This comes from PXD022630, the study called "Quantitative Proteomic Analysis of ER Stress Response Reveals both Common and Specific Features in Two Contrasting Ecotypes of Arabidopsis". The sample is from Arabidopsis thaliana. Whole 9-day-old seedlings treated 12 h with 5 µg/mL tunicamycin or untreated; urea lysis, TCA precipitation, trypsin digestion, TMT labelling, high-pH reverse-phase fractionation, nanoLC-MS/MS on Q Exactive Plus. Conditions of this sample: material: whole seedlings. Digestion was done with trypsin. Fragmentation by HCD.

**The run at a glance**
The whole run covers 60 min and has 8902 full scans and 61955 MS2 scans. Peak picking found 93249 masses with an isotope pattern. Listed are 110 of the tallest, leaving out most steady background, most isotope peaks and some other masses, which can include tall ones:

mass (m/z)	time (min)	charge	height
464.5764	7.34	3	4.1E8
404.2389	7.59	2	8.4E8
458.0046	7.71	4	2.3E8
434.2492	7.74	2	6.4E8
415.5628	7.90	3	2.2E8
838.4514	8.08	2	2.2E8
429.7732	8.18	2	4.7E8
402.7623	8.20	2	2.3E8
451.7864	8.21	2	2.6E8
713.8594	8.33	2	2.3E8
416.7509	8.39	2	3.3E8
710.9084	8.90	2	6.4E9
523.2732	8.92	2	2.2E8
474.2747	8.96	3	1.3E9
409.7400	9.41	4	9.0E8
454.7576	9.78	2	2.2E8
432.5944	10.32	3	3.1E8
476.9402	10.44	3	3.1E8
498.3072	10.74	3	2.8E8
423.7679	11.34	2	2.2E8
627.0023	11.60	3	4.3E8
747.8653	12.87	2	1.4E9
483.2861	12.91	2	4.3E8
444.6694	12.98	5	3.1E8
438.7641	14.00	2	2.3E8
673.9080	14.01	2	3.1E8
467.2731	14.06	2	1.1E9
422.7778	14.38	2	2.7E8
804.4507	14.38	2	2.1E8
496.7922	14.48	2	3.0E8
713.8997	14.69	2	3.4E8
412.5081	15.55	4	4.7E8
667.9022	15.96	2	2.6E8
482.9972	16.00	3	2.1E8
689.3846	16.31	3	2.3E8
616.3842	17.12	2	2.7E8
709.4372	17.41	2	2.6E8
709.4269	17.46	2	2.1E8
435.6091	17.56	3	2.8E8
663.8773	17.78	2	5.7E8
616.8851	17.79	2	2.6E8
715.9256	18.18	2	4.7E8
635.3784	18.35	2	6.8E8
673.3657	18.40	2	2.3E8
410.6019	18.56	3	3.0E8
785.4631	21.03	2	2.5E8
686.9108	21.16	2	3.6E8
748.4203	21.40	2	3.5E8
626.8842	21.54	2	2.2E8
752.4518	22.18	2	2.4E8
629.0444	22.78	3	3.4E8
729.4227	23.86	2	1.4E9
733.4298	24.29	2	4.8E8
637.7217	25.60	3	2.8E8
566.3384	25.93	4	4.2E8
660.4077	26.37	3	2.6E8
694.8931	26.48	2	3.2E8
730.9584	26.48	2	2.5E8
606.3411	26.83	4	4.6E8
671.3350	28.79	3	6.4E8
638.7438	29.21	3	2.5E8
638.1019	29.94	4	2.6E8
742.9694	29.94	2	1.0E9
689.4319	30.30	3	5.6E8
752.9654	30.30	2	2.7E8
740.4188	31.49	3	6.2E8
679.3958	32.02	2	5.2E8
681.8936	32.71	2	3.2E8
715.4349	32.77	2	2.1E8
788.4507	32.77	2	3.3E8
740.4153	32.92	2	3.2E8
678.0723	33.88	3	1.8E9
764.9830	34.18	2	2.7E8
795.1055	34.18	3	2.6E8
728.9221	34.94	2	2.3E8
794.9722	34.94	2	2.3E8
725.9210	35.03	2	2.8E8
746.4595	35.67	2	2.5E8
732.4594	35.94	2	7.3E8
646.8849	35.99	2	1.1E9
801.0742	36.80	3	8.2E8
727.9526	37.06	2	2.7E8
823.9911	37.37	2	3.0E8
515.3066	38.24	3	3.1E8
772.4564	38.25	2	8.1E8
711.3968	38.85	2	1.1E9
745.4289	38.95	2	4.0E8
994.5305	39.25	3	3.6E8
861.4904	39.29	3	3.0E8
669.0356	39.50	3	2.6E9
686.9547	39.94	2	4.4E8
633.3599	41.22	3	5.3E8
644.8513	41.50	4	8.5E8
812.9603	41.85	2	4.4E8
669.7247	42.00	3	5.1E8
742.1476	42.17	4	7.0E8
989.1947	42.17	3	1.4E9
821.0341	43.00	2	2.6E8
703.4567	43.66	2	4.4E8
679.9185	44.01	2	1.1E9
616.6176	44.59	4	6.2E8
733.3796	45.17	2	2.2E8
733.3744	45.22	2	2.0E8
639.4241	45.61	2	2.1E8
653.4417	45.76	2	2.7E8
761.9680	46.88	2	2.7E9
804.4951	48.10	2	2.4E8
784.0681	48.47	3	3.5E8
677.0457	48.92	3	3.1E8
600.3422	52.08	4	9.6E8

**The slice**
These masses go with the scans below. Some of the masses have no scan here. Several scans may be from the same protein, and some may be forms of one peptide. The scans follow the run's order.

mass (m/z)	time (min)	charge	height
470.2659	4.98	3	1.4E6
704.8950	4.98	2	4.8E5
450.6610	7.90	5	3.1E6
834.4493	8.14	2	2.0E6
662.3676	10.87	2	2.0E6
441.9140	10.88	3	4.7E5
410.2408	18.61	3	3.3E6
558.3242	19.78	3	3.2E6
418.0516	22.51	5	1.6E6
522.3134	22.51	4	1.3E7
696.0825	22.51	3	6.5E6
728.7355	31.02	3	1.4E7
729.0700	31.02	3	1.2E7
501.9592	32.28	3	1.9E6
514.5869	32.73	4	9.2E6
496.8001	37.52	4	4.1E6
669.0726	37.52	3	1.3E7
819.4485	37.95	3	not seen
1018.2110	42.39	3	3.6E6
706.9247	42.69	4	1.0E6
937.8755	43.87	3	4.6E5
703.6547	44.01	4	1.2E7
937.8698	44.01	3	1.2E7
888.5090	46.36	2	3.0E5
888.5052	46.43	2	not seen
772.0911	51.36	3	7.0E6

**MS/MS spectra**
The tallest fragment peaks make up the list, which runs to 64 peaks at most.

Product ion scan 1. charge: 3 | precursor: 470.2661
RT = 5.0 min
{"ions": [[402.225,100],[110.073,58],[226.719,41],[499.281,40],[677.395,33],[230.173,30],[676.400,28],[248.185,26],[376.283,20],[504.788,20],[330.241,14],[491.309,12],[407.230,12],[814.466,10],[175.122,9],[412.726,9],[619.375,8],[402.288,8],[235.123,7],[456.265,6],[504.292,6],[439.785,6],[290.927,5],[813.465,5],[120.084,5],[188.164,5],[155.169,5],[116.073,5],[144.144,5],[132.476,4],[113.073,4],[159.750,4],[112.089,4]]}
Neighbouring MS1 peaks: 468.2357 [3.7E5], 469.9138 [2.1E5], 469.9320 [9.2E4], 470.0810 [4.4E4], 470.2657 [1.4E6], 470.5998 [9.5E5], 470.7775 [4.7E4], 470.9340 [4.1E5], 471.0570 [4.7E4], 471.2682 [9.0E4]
Marked peaks: 402.225 b(2); 110.073 imm(H); 499.281 b(3); 230.173 tag ion; 676.400 y(4); 376.283 y(1); 491.309 y(2); 407.230 y(5)++; 619.375 y(3); 235.123 int(PH); 504.292 y(7)++; 813.465 y(5)
Potential peptides:
#1 [+229.1629]-GDPPHGQDK[+229.1629], probability 0.99

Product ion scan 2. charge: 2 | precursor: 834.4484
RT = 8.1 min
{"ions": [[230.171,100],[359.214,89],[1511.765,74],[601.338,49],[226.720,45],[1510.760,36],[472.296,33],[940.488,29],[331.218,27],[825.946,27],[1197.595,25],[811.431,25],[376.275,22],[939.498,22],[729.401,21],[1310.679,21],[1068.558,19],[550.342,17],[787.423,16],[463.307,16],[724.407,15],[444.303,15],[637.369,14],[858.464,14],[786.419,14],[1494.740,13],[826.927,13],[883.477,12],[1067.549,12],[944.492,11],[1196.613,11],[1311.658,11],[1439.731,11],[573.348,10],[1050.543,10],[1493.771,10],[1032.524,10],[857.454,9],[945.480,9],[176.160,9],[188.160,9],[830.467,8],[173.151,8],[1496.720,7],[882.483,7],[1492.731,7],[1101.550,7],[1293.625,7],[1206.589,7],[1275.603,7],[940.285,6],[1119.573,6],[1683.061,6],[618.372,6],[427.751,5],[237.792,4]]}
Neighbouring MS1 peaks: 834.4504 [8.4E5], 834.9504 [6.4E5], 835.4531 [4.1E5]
Marked peaks: 230.171 tag ion; 359.214 b(1); 601.338 b(3); 472.296 b(2); 331.218 a(1); 825.946 p-NH3++; 811.431 y(6); 376.275 y(1); 939.498 y(8); 729.401 b(4); 550.342 y(3); 463.307 y(2); 724.407 y(5); 444.303 a(2); 637.369 y(4); 786.419 b(5); 1067.549 y(9); 944.492 b(7); 1196.613 y(10); 573.348 a(3); 1050.543 y(9)-NH3; 857.454 b(6); 945.480 b(7) iso1; 882.483 y(7); 1101.550 b(9)-NH3; 1275.603 b(11)-NH3
Potential peptides:
#1 [+229.1629]-EIEQGASSSSSK[+229.1629], probability 0.90

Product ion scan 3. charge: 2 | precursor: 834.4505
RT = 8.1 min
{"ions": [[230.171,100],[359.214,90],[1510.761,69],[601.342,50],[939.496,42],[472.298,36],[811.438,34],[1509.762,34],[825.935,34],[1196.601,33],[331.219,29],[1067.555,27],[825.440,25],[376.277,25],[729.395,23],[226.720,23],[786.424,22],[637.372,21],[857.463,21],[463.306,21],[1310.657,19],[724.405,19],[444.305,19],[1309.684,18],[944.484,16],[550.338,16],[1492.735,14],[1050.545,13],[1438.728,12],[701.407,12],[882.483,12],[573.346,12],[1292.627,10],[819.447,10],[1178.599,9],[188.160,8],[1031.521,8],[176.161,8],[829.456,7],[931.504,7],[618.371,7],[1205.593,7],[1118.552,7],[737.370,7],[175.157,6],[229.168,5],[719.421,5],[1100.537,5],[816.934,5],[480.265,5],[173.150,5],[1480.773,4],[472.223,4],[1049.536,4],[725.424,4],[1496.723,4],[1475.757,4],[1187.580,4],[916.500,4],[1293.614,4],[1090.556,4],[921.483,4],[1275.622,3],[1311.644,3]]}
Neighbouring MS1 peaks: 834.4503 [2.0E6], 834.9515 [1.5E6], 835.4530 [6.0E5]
The same precursor as scan 2 and at about the same time. Shared peaks include that scan's y(3), y(4), y(5), y(6), y(7), y(8), y(9) and y(10).
Marked peaks: 230.171 tag ion; 359.214 b(1); 601.342 b(3); 939.496 y(8); 472.298 b(2); 811.438 y(6); 825.935 p-NH3++; 1196.601 y(10); 331.219 a(1); 1067.555 y(9); 825.440 p-H2O++; 376.277 y(1); 729.395 b(4); 786.424 b(5); 637.372 y(4); 857.463 b(6); 463.306 y(2); 724.405 y(5); 444.305 a(2); 1309.684 y(11); 944.484 b(7); 550.338 y(3); 1050.545 y(9)-NH3; 701.407 a(4); 882.483 y(7); 573.346 a(3); 1292.627 b(11); 1178.599 y(10)-H2O; 1031.521 b(8); 829.456 a(6); 1205.593 b(10); 1118.552 b(9); 1100.537 b(9)-H2O; 1049.536 y(9)-H2O; 1187.580 b(10)-H2O; 916.500 a(7); 1293.614 b(11) iso1; 1090.556 a(9); 921.483 y(8)-H2O
Potential peptides:
#1 [+229.1629]-EIEQGASSSSSK[+229.1629], probability 0.99

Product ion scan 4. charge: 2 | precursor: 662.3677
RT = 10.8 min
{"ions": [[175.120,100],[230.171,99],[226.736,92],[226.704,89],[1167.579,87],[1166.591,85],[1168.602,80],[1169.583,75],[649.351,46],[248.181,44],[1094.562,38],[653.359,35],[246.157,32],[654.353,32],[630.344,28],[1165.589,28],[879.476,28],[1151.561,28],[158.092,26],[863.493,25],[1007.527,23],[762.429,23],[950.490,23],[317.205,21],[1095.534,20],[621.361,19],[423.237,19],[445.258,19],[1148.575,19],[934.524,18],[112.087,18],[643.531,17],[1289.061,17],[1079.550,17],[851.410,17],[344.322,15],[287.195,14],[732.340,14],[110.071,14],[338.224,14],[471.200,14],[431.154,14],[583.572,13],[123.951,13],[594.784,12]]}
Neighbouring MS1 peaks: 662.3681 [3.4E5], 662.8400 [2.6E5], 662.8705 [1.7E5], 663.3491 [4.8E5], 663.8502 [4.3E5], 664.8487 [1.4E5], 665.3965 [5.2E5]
Marked peaks: 175.120 y(1); 230.171 tag ion; 649.351 b(4); 653.359 p-H2O++; 879.476 y(8); 158.092 y(1)-NH3; 863.493 b(6); 1007.527 y(9); 762.429 b(5); 317.205 b(1); 621.361 a(4); 445.258 b(2); 934.524 b(7); 112.087 imm(R-NH3)
Potential peptides:
#1 [+229.1629]-SQGFITAQSR, probability 0.99

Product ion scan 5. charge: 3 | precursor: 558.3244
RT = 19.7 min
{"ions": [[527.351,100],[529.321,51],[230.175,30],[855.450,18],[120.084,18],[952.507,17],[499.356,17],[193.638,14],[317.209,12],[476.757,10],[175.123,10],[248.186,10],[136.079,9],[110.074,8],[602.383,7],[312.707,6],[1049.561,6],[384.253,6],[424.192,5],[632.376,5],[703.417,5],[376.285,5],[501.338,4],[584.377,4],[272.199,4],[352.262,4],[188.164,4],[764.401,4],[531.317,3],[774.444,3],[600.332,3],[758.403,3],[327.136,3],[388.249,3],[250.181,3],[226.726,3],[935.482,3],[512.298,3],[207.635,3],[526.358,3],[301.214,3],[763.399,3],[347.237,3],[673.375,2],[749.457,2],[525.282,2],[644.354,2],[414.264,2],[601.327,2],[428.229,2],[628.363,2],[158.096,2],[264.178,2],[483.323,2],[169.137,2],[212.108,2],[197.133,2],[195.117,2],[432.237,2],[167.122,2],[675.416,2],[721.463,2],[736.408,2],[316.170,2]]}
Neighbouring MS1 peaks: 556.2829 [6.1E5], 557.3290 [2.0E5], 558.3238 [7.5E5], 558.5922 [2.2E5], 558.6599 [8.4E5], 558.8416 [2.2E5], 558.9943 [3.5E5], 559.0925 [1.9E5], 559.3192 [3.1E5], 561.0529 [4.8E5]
Marked peaks: 527.351 b(3); 529.321 y(5); 230.175 tag ion; 855.450 y(8); 952.507 y(9); 499.356 a(3); 317.209 b(1); 476.757 y(9)++; 175.123 y(1); 1049.561 y(10); 424.192 int(PPND); 758.403 y(7); 327.136 int(PND); 935.482 y(9)-NH3; 512.298 y(5)-NH3; 525.282 y(10)++; 644.354 y(6); 414.264 b(2); 428.229 y(8)++; 158.096 y(1)-NH3; 169.137 int(PV-CO); 212.108 int(PN); 197.133 int(PV); 195.117 int(PP); 167.122 int(PP-CO); 721.463 b(5); 316.170 y(3)-NH3
Potential peptides:
#1 [+229.1629]-SPLPPPPNDPVASR, probability 0.99

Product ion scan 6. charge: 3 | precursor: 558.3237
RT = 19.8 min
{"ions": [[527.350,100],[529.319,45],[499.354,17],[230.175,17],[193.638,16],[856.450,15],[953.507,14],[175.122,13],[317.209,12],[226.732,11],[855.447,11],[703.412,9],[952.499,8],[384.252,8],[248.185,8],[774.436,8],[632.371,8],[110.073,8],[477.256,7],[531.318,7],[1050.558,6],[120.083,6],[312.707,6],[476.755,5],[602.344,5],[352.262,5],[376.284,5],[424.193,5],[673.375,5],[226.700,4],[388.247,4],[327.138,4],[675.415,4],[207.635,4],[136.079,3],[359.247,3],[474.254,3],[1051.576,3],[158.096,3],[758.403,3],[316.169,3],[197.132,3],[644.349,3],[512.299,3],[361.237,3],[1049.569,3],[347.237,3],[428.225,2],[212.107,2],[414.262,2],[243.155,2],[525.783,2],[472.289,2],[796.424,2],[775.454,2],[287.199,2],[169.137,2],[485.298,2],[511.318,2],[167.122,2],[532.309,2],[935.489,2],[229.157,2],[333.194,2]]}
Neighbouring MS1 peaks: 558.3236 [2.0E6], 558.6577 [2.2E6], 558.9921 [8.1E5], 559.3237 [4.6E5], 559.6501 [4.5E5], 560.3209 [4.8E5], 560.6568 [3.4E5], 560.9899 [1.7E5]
The same precursor as scan 5 and at about the same time. Shared peaks include scan 5's y(5), y(6), y(7), y(8), y(8)++, y(9), y(9)++ and y(10).
Marked peaks: 527.350 b(3); 529.319 y(5); 499.354 a(3); 230.175 tag ion; 175.122 y(1); 317.209 b(1); 855.447 y(8); 952.499 y(9); 476.755 y(9)++; 424.193 int(PPND); 327.138 int(PND); 158.096 y(1)-NH3; 758.403 y(7); 316.169 y(3)-NH3; 197.132 int(PV); 644.349 y(6); 512.299 y(5)-NH3; 1049.569 y(10); 428.225 y(8)++; 212.107 int(PN); 414.262 b(2); 169.137 int(PV-CO); 333.194 y(3)
Potential peptides:
#1 [+229.1629]-SPLPPPPNDPVASR, probability 0.99

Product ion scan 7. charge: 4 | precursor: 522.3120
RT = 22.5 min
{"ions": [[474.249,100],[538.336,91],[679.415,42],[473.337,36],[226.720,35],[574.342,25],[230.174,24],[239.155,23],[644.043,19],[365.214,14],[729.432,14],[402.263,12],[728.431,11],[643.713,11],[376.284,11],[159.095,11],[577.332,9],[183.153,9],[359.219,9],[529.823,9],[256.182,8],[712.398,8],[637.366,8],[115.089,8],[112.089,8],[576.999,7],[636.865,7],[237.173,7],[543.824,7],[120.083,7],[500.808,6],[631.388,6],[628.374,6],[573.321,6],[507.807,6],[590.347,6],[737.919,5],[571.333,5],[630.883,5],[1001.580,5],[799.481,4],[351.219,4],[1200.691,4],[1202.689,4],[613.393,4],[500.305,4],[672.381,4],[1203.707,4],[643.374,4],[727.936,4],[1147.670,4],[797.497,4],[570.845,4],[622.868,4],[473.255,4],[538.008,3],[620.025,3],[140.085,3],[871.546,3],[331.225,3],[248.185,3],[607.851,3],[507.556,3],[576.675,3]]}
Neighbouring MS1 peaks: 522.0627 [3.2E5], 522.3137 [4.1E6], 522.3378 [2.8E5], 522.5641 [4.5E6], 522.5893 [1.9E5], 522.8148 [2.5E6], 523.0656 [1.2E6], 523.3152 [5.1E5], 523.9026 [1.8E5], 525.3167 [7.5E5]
Marked peaks: 474.249 b(2); 538.336 y(11)+++; 679.415 y(9)++; 473.337 y(2); 574.342 y(7)++; 230.174 tag ion; 365.214 b(4)++; 729.432 b(4); 376.284 y(1); 159.095 imm(W); 359.219 b(1); 256.182 int(VR); 712.398 b(4)-NH3; 637.366 b(8)++ iso1; 112.089 imm(R-NH3); 636.865 b(8)++; 237.173 y(2)++; 543.824 b(7)++; 120.083 imm(F); 500.808 y(6)++; 631.388 y(8)++ iso1; 573.321 b(3); 630.883 y(8)++; 672.381 b(9)++; 1147.670 y(7); 797.497 y(5)-NH3; 331.225 a(1); 576.675 y(12)+++
Potential peptides:
#1 [+229.1629]-EDVRPIFWANRPK[+229.1629], probability 0.99

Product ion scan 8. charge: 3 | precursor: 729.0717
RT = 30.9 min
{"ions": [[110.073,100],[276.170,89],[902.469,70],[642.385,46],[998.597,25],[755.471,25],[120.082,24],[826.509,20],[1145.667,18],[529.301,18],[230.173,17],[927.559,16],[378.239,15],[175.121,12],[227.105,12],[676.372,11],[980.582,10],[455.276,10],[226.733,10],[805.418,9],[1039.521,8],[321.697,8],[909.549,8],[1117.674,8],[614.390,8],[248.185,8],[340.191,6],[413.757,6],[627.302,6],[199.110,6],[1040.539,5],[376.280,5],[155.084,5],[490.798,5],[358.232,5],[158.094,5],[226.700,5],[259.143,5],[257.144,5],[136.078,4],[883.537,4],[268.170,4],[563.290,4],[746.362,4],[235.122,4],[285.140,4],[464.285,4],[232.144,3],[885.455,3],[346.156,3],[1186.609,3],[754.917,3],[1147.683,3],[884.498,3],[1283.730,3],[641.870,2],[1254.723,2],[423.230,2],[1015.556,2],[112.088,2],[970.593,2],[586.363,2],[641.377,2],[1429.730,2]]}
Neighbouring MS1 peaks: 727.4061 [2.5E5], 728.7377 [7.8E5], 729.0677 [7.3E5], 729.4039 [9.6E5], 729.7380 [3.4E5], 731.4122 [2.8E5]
Marked peaks: 110.073 imm(H); 276.170 y(2); 902.469 y(8); 642.385 b(4); 998.597 b(8); 755.471 b(5); 120.082 imm(F); 826.509 b(6); 1145.667 b(9); 529.301 b(3); 230.173 tag ion; 927.559 b(7); 175.121 y(1); 227.105 int(PE); 676.372 y(6); 980.582 b(8)-H2O; 805.418 y(7); 909.549 b(7)-H2O; 1117.674 a(9); 614.390 a(4); 340.191 int(PEL); 627.302 int(PELTAD); 199.110 int(PE-CO); 358.232 b(1); 158.094 y(1)-NH3; 259.143 y(2)-NH3; 257.144 int(FH-CO); 563.290 y(5); 235.122 int(HP); 285.140 int(FH); 1186.609 y(10); 754.917 b(12)++; 641.870 b(10)++; 112.088 imm(R-NH3); 970.593 a(8); 1429.730 y(13)
Potential peptides:
#1 [+229.1629]-QGNLLATAFHPELTADTR isolated at M+1, probability 0.99

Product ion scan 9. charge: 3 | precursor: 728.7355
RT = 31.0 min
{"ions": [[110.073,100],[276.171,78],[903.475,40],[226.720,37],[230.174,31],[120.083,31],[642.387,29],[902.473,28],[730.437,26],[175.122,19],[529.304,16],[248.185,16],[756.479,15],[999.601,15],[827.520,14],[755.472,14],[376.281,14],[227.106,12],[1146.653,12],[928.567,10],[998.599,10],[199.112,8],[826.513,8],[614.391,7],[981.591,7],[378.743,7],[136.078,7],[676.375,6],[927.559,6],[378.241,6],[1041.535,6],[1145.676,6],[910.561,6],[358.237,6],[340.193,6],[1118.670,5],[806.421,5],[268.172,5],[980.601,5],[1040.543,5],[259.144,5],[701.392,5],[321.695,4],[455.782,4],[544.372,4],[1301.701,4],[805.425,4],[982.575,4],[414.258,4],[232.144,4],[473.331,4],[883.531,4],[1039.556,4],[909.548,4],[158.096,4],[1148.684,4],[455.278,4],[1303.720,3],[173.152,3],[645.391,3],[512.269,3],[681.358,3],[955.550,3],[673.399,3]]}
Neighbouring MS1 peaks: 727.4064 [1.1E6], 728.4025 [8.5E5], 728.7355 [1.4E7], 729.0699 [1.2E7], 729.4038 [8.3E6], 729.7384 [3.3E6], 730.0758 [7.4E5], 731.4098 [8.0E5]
Marked peaks: 110.073 imm(H); 276.171 y(2); 230.174 tag ion; 120.083 imm(F); 642.387 b(4); 902.473 y(8); 175.122 y(1); 529.304 b(3); 755.472 b(5); 227.106 int(PE); 998.599 b(8); 199.112 int(PE-CO); 826.513 b(6); 614.391 a(4); 676.375 y(6); 927.559 b(7); 1145.676 b(9); 358.237 b(1); 340.193 int(PEL); 980.601 b(8)-H2O; 259.144 y(2)-NH3; 805.425 y(7); 909.548 b(7)-H2O; 158.096 y(1)-NH3; 512.269 b(3)-NH3
Potential peptides:
#1 [+229.1629]-QGNLLATAFHPELTADTR, probability 0.99

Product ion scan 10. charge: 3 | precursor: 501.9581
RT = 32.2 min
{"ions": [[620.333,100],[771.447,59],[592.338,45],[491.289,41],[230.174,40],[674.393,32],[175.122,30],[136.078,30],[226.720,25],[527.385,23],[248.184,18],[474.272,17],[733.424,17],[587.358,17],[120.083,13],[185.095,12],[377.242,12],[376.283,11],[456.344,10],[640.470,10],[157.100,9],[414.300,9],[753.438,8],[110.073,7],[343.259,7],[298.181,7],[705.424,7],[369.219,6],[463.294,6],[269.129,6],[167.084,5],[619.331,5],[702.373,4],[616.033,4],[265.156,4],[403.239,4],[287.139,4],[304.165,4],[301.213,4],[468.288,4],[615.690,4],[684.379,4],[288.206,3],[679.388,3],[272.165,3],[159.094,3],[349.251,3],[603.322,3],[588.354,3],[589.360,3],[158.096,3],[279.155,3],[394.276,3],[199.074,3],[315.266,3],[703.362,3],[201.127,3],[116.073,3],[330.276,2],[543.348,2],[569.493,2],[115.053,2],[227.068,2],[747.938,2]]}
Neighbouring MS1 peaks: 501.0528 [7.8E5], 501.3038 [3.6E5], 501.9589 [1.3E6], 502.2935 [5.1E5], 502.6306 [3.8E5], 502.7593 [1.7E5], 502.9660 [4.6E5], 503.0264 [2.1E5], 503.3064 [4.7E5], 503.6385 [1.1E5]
Marked peaks: 620.333 b(3); 771.447 y(7); 592.338 a(3); 491.289 b(2); 230.174 tag ion; 674.393 y(6); 175.122 y(1); 474.272 y(4); 733.424 b(4); 587.358 y(5); 120.083 imm(F); 185.095 int(PS); 377.242 b(1); 157.100 int(PS-CO); 753.438 y(7)-H2O; 298.181 int(LPS); 705.424 a(4); 369.219 int(PSIA); 463.294 a(2); 167.084 int(PS-H2O); 403.239 y(3); 287.139 y(2)-NH3; 304.165 y(2); 468.288 int(PSIAV); 272.165 int(SIA); 349.251 a(1); 588.354 y(5) iso1; 158.096 y(1)-NH3; 201.127 int(SI)
Potential peptides:
#1 [+229.1629]-FNELPSIAVER, probability 0.99

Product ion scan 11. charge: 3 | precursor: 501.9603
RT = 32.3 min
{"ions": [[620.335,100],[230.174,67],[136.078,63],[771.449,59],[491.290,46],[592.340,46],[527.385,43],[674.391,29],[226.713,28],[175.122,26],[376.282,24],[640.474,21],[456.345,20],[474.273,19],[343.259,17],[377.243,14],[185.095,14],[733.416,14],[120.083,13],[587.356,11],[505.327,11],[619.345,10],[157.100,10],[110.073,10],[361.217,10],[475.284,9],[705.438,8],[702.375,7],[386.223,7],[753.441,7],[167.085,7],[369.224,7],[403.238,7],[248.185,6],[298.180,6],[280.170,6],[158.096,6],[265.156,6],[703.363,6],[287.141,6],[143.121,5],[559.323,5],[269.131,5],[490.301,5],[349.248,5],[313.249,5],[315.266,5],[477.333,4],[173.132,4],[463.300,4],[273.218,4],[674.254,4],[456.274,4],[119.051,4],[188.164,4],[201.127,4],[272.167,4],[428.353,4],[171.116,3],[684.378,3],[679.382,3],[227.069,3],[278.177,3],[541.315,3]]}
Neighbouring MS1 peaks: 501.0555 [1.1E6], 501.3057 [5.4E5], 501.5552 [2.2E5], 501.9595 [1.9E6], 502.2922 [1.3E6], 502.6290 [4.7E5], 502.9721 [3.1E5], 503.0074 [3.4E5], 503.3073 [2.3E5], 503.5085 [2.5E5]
Same precursor as scan 10 and at about the same time. The peaks in common include that scan's b(3), b(4), y(1), y(3), y(4), y(5), y(6) and y(7).
Marked peaks: 620.335 b(3); 230.174 tag ion; 771.449 y(7); 491.290 b(2); 592.340 a(3); 674.391 y(6); 175.122 y(1); 474.273 y(4); 377.243 b(1); 185.095 int(PS); 733.416 b(4); 120.083 imm(F); 587.356 y(5); 157.100 int(PS-CO); 475.284 y(4) iso1; 386.223 y(7)++; 753.441 y(7)-H2O; 167.085 int(PS-H2O); 369.224 int(PSIA); 403.238 y(3); 298.180 int(LPS); 280.170 int(LPS-H2O); 158.096 y(1)-NH3; 287.141 y(2)-NH3; 143.121 int(AV-CO); 349.248 a(1); 173.132 int(SI-CO); 463.300 a(2); 456.274 y(4)-H2O; 201.127 int(SI); 272.167 int(SIA); 171.116 int(AV)
Potential peptides:
#1 [+229.1629]-FNELPSIAVER, probability 0.99

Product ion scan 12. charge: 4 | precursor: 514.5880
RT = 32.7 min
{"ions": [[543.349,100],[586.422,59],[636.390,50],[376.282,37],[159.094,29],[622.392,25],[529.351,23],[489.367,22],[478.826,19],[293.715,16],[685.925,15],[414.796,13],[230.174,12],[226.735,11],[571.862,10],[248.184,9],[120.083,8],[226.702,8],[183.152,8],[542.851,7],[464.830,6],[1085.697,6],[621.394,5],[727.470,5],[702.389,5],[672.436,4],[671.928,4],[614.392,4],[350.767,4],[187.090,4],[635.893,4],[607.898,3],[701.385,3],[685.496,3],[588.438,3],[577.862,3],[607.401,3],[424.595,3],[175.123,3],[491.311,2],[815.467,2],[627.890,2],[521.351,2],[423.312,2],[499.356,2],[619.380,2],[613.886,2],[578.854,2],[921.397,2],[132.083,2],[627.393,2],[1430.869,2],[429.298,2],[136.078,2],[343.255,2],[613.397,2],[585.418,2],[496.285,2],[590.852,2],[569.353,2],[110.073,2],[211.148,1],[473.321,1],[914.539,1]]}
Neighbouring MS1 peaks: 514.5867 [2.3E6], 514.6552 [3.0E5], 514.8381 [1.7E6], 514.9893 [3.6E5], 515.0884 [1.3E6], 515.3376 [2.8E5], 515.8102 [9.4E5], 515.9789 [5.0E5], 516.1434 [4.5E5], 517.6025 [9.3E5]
Marked peaks: 543.349 b(5)++; 586.422 y(3); 636.390 b(6)++; 376.282 y(1); 159.094 imm(W); 489.367 y(2); 478.826 b(4)++; 293.715 y(3)++; 685.925 b(7)++; 414.796 b(3)++; 230.174 tag ion; 183.152 int(PL-CO); 1085.697 b(5); 350.767 b(2)++; 685.496 y(4); 211.148 int(PL)
Potential peptides:
#1 [+229.1629]-K[+229.1629]LQQEWVVPLK[+229.1629], probability 0.99

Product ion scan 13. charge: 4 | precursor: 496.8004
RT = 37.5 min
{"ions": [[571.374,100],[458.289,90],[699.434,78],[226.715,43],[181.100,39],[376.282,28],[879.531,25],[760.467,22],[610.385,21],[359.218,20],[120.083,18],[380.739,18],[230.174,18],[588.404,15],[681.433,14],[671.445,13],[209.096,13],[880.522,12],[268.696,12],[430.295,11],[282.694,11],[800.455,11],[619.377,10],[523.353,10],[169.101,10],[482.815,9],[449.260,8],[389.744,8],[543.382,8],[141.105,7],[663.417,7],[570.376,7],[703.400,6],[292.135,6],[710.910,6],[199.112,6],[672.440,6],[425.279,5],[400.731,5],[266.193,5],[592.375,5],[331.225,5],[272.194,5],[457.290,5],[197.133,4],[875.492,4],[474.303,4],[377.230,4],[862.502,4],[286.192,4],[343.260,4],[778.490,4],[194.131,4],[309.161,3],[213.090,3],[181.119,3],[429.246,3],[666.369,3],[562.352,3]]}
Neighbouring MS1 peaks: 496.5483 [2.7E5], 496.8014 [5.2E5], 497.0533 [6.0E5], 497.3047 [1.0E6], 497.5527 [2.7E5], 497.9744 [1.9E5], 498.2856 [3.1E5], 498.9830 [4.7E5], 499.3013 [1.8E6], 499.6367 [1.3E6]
Marked peaks: no assignments
Potential peptides: unassigned

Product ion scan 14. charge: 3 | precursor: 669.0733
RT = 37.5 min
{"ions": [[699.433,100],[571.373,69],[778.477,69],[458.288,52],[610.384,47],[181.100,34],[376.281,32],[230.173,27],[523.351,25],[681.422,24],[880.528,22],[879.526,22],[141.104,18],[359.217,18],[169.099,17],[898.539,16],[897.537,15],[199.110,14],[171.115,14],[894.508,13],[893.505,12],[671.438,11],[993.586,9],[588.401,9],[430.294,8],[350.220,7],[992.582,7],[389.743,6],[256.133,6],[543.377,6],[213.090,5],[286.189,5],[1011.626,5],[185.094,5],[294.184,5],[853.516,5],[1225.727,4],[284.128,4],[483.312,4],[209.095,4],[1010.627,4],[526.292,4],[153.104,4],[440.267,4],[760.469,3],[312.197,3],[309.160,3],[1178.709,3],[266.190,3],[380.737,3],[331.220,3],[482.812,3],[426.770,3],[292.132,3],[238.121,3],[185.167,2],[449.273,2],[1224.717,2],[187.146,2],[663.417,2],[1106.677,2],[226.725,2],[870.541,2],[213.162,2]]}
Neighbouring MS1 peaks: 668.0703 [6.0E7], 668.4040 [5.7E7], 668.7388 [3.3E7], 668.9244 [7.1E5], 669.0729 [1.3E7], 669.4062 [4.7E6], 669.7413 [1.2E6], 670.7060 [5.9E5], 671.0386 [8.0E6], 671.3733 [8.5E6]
Marked peaks: 699.433 b(4); 571.373 b(3); 778.477 y(5); 458.288 b(2); 610.384 y(3); 181.100 int(PT-H2O); 376.281 y(1); 230.173 tag ion; 523.351 y(2); 681.422 y(4); 880.528 b(6)-H2O iso1; 879.526 b(6)-H2O; 141.104 int(PA-CO); 359.217 b(1); 169.099 int(PA); 898.539 b(6) iso1; 897.537 b(6); 199.110 int(PT); 171.115 int(PT-CO); 894.508 y(6) iso1; 893.505 y(6); 671.438 a(4); 993.586 b(7)-NH3; 430.294 a(2); 992.582 y(7); 389.743 y(5)++; 256.133 int(PAS); 543.377 a(3); 213.090 int(DP); 1011.626 b(7) iso1; 185.094 int(DP-CO); 294.184 int(PTI-H2O); 1225.727 b(9) iso1; 284.128 int(DPA); 1010.627 b(7); 526.292 int(PTIVD); 760.469 y(5)-H2O; 312.197 int(PTI); 380.737 y(5)-H2O++; 331.220 a(1); 238.121 int(PAS-H2O); 185.167 int(VI-CO); 1224.717 b(9); 663.417 y(4)-H2O; 213.162 int(VI)
Potential peptides:
#1 [+229.1629]-EVIQPTIVDPASFK[+229.1629] isolated at M+3, probability 0.99

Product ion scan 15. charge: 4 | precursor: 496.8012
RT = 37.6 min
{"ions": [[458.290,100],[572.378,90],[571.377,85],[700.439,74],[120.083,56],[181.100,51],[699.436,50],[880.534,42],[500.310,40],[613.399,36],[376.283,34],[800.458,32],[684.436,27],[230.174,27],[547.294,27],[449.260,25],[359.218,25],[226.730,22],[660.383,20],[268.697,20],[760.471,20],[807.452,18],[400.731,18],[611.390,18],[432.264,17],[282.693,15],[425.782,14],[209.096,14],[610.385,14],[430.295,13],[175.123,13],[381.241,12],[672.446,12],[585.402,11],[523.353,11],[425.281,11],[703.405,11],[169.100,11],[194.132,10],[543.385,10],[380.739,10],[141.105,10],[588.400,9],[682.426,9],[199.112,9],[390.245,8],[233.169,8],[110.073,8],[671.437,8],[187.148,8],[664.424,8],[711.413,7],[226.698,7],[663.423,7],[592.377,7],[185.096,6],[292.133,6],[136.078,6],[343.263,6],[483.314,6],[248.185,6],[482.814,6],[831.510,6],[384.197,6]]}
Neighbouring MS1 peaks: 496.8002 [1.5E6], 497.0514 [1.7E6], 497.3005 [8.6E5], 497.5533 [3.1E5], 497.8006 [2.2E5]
Marked peaks: 458.290 b(2); 571.377 b(3); 120.083 imm(F); 699.436 b(4); 376.283 y(1); 230.174 tag ion; 359.218 b(1); 760.471 y(5); 430.295 a(2); 523.353 y(2); 543.385 a(3); 380.739 y(5)++; 671.437 a(4); 592.377 y(3)
Potential peptides:
#1 [+229.1629]-EVIQPTIVDPAS[-18.0106]FK[+229.1629], probability 0.65
#2 [+229.1629]-EVIQPT[-18.0106]IVDPASFK[+229.1629], probability 0.05

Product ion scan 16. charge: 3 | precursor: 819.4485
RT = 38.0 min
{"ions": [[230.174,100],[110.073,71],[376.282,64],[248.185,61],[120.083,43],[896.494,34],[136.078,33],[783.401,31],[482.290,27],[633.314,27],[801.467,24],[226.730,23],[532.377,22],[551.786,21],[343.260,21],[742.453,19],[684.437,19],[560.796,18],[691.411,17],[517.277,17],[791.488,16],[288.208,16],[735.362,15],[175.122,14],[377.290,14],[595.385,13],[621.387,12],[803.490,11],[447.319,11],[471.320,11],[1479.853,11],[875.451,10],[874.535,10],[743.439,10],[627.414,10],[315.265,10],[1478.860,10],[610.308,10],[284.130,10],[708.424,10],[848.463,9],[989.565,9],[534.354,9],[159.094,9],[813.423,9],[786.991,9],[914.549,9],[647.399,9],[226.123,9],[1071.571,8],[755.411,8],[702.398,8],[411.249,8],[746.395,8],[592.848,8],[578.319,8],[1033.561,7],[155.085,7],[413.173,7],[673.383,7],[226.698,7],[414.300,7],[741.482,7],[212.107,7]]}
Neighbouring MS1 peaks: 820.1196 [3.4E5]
Marked peaks: 230.174 tag ion; 110.073 imm(H); 376.282 y(1); 120.083 imm(F); 896.494 b(5); 136.078 imm(Y); 783.401 b(4); 633.314 b(8)-H2O++; 532.377 y(3); 551.786 b(7)-H2O++; 560.796 b(7)++; 517.277 b(6)++; 377.290 y(1) iso1; 803.490 y(6); 874.535 y(7); 989.565 y(8); 647.399 y(4); 755.411 a(4); 1033.561 b(6)
Potential peptides:
#1 [+229.1629]-FYNELHSYLADAGVDGVK[+229.1629], probability 0.99

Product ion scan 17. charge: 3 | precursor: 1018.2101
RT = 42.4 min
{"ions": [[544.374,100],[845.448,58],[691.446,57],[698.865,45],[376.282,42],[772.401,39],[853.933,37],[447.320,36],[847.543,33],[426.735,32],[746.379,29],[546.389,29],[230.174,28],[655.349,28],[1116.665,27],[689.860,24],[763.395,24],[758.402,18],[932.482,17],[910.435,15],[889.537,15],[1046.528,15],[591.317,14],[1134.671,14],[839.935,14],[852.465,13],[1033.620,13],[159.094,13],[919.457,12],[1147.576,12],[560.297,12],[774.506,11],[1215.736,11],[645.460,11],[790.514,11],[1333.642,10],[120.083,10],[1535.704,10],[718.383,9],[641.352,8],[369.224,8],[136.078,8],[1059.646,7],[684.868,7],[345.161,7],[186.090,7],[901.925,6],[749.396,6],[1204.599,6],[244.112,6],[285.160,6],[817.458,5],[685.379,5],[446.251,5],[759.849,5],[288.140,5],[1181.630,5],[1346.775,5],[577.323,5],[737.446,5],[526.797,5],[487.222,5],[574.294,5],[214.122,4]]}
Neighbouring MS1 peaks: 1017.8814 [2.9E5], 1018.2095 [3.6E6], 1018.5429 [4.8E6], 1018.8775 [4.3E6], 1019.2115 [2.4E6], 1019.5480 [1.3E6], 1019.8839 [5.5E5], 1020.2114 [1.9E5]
Marked peaks: 544.374 y(3); 845.448 b(5); 691.446 y(4); 376.282 y(1); 447.320 y(2); 847.543 y(6); 746.379 b(4); 230.174 tag ion; 1116.665 y(8)-H2O; 932.482 b(6); 1046.528 b(7); 1134.671 y(8); 1033.620 y(7); 159.094 imm(W); 1147.576 b(8); 560.297 b(3); 1215.736 y(9)-H2O; 790.514 y(5); 1333.642 b(10); 120.083 imm(F); 1535.704 b(12); 718.383 a(4); 345.161 int(TWG); 186.090 int(NA); 1204.599 b(9); 244.112 int(WG); 285.160 int(VNA); 817.458 a(5); 446.251 b(2); 288.140 int(TW); 214.122 int(VN)
Potential peptides:
#1 [+229.1629]-SENWVSNTGESDVNAVTWGVFPAK[+229.1629], probability 0.99

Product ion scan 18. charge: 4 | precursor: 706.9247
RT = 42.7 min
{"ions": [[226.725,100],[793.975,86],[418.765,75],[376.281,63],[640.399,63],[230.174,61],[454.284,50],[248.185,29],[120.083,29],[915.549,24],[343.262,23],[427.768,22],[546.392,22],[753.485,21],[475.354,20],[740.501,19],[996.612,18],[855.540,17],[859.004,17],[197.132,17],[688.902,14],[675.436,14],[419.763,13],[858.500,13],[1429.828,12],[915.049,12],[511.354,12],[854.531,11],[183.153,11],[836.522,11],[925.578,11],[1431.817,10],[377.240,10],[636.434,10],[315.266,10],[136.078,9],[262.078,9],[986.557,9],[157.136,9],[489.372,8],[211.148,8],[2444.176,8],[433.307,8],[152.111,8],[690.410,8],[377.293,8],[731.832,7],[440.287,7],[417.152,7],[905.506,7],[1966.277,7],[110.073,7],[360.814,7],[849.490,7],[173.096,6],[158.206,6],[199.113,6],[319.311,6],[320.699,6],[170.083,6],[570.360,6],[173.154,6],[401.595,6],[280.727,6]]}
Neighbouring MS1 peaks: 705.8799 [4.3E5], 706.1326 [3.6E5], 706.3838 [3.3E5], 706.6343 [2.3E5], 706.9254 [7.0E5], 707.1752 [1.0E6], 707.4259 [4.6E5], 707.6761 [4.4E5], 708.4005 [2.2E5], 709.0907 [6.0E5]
Marked peaks: 793.975 y(10)++; 376.281 y(1); 640.399 b(4); 230.174 tag ion; 915.549 y(12)++ iso1; 343.262 b(1); 546.392 y(3); 753.485 b(5); 475.354 y(2); 996.612 b(8); 859.004 y(11)++ iso1; 688.902 y(8)++; 675.436 y(4); 858.500 y(11)++; 915.049 y(12)++; 511.354 b(3); 854.531 b(6); 836.522 b(6)-H2O; 925.578 b(7); 315.266 a(1); 849.490 y(11)-H2O++
Potential peptides:
#1 [+229.1629]-IPAELTAALEPIK[+229.1629]DNDEAVK[+229.1629], probability 0.99

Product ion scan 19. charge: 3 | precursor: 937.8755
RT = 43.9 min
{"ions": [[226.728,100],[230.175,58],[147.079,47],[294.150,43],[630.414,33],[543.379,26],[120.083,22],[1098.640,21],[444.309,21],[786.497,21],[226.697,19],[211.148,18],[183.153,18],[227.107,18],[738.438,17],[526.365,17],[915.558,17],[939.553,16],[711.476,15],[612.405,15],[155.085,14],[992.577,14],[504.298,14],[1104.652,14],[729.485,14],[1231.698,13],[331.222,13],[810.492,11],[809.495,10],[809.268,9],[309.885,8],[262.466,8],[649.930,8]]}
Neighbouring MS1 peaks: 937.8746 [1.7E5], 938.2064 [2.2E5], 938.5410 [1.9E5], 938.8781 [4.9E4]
Marked peaks: 230.175 tag ion; 147.079 y(1); 294.150 y(2); 630.414 b(4); 543.379 b(3); 120.083 imm(F); 444.309 b(2); 786.497 b(6); 211.148 int(LP); 183.153 int(LP-CO); 227.107 int(PE); 738.438 int(PAK[+229.1629]PD); 526.365 int(PAK[+229.1629]); 915.558 b(7); 711.476 b(5)-H2O; 612.405 b(4)-H2O; 155.085 int(GP); 504.298 y(4); 729.485 b(5); 1231.698 b(11); 331.222 b(1)
Potential peptides:
#1 [+229.1629]-TIVSVGETSAGPEPAK[+229.1629]PDLPIFQ, probability 0.99

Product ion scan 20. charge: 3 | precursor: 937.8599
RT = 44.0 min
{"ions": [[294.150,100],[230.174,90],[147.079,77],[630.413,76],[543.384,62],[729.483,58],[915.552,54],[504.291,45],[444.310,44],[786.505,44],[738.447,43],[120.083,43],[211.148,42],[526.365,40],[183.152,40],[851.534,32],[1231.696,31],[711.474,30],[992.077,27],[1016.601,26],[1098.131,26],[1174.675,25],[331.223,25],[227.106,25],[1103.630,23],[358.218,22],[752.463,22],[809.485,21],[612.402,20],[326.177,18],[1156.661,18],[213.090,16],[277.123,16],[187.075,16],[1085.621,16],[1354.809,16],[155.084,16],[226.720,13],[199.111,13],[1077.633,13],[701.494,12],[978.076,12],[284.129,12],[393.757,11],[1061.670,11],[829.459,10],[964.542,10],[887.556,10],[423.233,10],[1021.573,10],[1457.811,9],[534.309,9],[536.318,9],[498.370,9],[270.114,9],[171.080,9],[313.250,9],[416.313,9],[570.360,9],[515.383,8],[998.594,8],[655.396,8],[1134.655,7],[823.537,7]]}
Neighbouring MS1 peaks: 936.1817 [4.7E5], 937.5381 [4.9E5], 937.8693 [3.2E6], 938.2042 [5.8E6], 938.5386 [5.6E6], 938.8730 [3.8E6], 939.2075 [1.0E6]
Same precursor as scan 19 and at about the same time. Shared peaks include scan 19's b(4), b(5), b(6), b(7), b(11), y(1), y(2) and y(4).
Marked peaks: 294.150 y(2); 230.174 tag ion; 147.079 y(1); 630.413 b(4); 543.384 b(3); 729.483 b(5); 915.552 b(7); 504.291 y(4); 444.310 b(2); 786.505 b(6); 738.447 int(PAK[+229.1629]PD); 120.083 imm(F); 211.148 int(LP); 526.365 int(PAK[+229.1629]); 183.152 int(LP-CO); 851.534 int(PAK[+229.1629]PDL); 1231.696 b(11); 711.474 b(5)-H2O; 992.077 b(16)++; 1016.601 b(8); 1098.131 b(18)++; 1174.675 b(10); 331.223 b(1); 227.106 int(PE); 1103.630 b(9); 358.218 int(PIF); 752.463 int(PEPAK[+229.1629]); 612.402 b(4)-H2O; 326.177 int(PDL); 1156.661 b(10)-H2O; 213.090 int(PD); 277.123 y(2)-NH3; 187.075 int(GE); 1085.621 b(9)-H2O; 1354.809 y(10); 155.084 int(GP); 199.111 int(PE-CO); 701.494 a(5); 284.129 int(GPE); 829.459 y(7); 887.556 a(7); 423.233 int(PDLP); 536.318 int(PDLPI); 416.313 a(2); 570.360 int(K[+229.1629]PD); 515.383 a(3); 998.594 b(8)-H2O
Potential peptides:
#1 [+229.1629]-TIVSVGETSAGPEPAK[+229.1629]PDLPIFQ, probability 0.90

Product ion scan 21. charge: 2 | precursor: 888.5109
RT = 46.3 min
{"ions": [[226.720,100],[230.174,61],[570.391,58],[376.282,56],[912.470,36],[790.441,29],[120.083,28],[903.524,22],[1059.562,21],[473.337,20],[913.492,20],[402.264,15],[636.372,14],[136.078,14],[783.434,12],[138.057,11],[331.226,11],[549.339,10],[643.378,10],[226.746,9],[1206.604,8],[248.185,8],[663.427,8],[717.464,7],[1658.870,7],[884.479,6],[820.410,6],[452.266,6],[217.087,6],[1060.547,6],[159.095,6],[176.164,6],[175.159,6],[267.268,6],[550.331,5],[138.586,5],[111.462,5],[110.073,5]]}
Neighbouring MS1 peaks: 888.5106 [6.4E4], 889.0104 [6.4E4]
Marked peaks: 230.174 tag ion; 570.391 y(3); 376.282 y(1); 912.470 b(6); 120.083 imm(F); 1059.562 b(7); 473.337 y(2); 402.264 b(2); 636.372 b(4); 783.434 b(5); 331.226 b(1); 549.339 b(3); 1206.604 b(8); 717.464 y(4); 884.479 a(6)
Potential peptides:
#1 [+229.1629]-TAFSFEFFPPK[+229.1629], probability 0.99

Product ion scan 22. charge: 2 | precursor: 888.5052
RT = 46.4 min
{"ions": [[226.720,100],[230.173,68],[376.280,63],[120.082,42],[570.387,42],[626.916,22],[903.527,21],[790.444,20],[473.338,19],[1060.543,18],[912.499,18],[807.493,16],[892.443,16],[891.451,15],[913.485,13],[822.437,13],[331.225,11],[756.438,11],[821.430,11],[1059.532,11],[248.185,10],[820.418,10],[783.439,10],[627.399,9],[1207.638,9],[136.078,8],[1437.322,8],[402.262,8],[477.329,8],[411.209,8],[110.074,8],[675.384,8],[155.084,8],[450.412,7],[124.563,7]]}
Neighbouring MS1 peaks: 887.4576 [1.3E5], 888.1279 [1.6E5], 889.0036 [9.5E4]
Same precursor as scan 21 and at about the same time. The peaks in common include that scan's b(1), b(2), b(5), y(1), y(2) and y(3).
Marked peaks: 230.173 tag ion; 376.280 y(1); 120.082 imm(F); 570.387 y(3); 473.338 y(2); 912.499 b(6); 331.225 b(1); 1059.532 b(7); 783.439 b(5); 402.262 b(2)
Potential peptides:
#1 [+229.1629]-TAFSFEFFPPK[+229.1629], probability 0.99

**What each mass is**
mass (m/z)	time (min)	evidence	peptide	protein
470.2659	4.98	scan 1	[+229.1629]-GDPPHGQDK[+229.1629]	MTHFR1 (or a close relative)
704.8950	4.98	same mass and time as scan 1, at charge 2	[+229.1629]-GDPPHGQDK[+229.1629]	MTHFR1 (or a close relative)
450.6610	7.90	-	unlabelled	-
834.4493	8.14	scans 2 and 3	[+229.1629]-EIEQGASSSSSK[+229.1629]	PDX2
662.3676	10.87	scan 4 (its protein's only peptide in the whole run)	[+229.1629]-SQGFITAQSR	PME31 (rests on one peptide)
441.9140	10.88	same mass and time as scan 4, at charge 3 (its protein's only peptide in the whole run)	[+229.1629]-SQGFITAQSR	PME31 (rests on one peptide)
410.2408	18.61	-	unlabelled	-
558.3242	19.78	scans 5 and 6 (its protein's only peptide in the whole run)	[+229.1629]-SPLPPPPNDPVASR	At1g03900 (rests on one peptide)
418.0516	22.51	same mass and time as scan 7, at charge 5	[+229.1629]-EDVRPIFWANRPK[+229.1629]	MTHFR1 (or a close relative)
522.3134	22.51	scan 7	[+229.1629]-EDVRPIFWANRPK[+229.1629]	MTHFR1 (or a close relative)
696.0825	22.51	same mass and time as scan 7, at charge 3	[+229.1629]-EDVRPIFWANRPK[+229.1629]	MTHFR1 (or a close relative)
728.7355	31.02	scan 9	[+229.1629]-QGNLLATAFHPELTADTR	PDX2
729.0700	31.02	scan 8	[+229.1629]-QGNLLATAFHPELTADTR isolated at M+1	PDX2
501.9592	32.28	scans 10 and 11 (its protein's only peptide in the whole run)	[+229.1629]-FNELPSIAVER	RH9 (rests on one peptide)
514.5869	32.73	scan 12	[+229.1629]-K[+229.1629]LQQEWVVPLK[+229.1629]	MTHFR1 (or a close relative)
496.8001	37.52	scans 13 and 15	[+229.1629]-EVIQPTIVDPAS[-18.0106]FK[+229.1629] (uncertain)	MTHFR1, if the peptide is right
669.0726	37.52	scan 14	[+229.1629]-EVIQPTIVDPASFK[+229.1629] isolated at M+3	MTHFR1
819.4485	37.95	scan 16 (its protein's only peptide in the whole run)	[+229.1629]-FYNELHSYLADAGVDGVK[+229.1629]	RFS6 (rests on one peptide)
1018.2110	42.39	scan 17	[+229.1629]-SENWVSNTGESDVNAVTWGVFPAK[+229.1629]	MTHFR1
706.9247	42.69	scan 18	[+229.1629]-IPAELTAALEPIK[+229.1629]DNDEAVK[+229.1629]	MTHFR1
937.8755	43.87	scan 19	[+229.1629]-TIVSVGETSAGPEPAK[+229.1629]PDLPIFQ	PDX2
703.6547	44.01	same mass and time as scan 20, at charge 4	[+229.1629]-TIVSVGETSAGPEPAK[+229.1629]PDLPIFQ	PDX2
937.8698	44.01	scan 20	[+229.1629]-TIVSVGETSAGPEPAK[+229.1629]PDLPIFQ	PDX2
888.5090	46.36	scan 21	[+229.1629]-TAFSFEFFPPK[+229.1629]	MTHFR1 (or a close relative)
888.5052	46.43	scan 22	[+229.1629]-TAFSFEFFPPK[+229.1629]	MTHFR1 (or a close relative)
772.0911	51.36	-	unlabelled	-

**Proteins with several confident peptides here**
- Scans 1, 7, 12, 14, 17, 18, 21 and 22: 7 peptides of Methylenetetrahydrofolate reductase (NADH) 1 (MTHFR1, Q9SE60). These scans cover residues 16-26, 112-120, 241-260, 325-337, 379-389 and 500-537 of its 592 residues. 4 of the peptides could also come from a close relative. Scan 15 may belong here too.
- Scans 2, 3, 8, 9, 19 and 20: 3 peptides of Probable pyridoxal 5'-phosphate synthase subunit PDX2 (PDX2, Q8LAD0). These scans cover residues 193-210 and 221-255 of its 255 residues.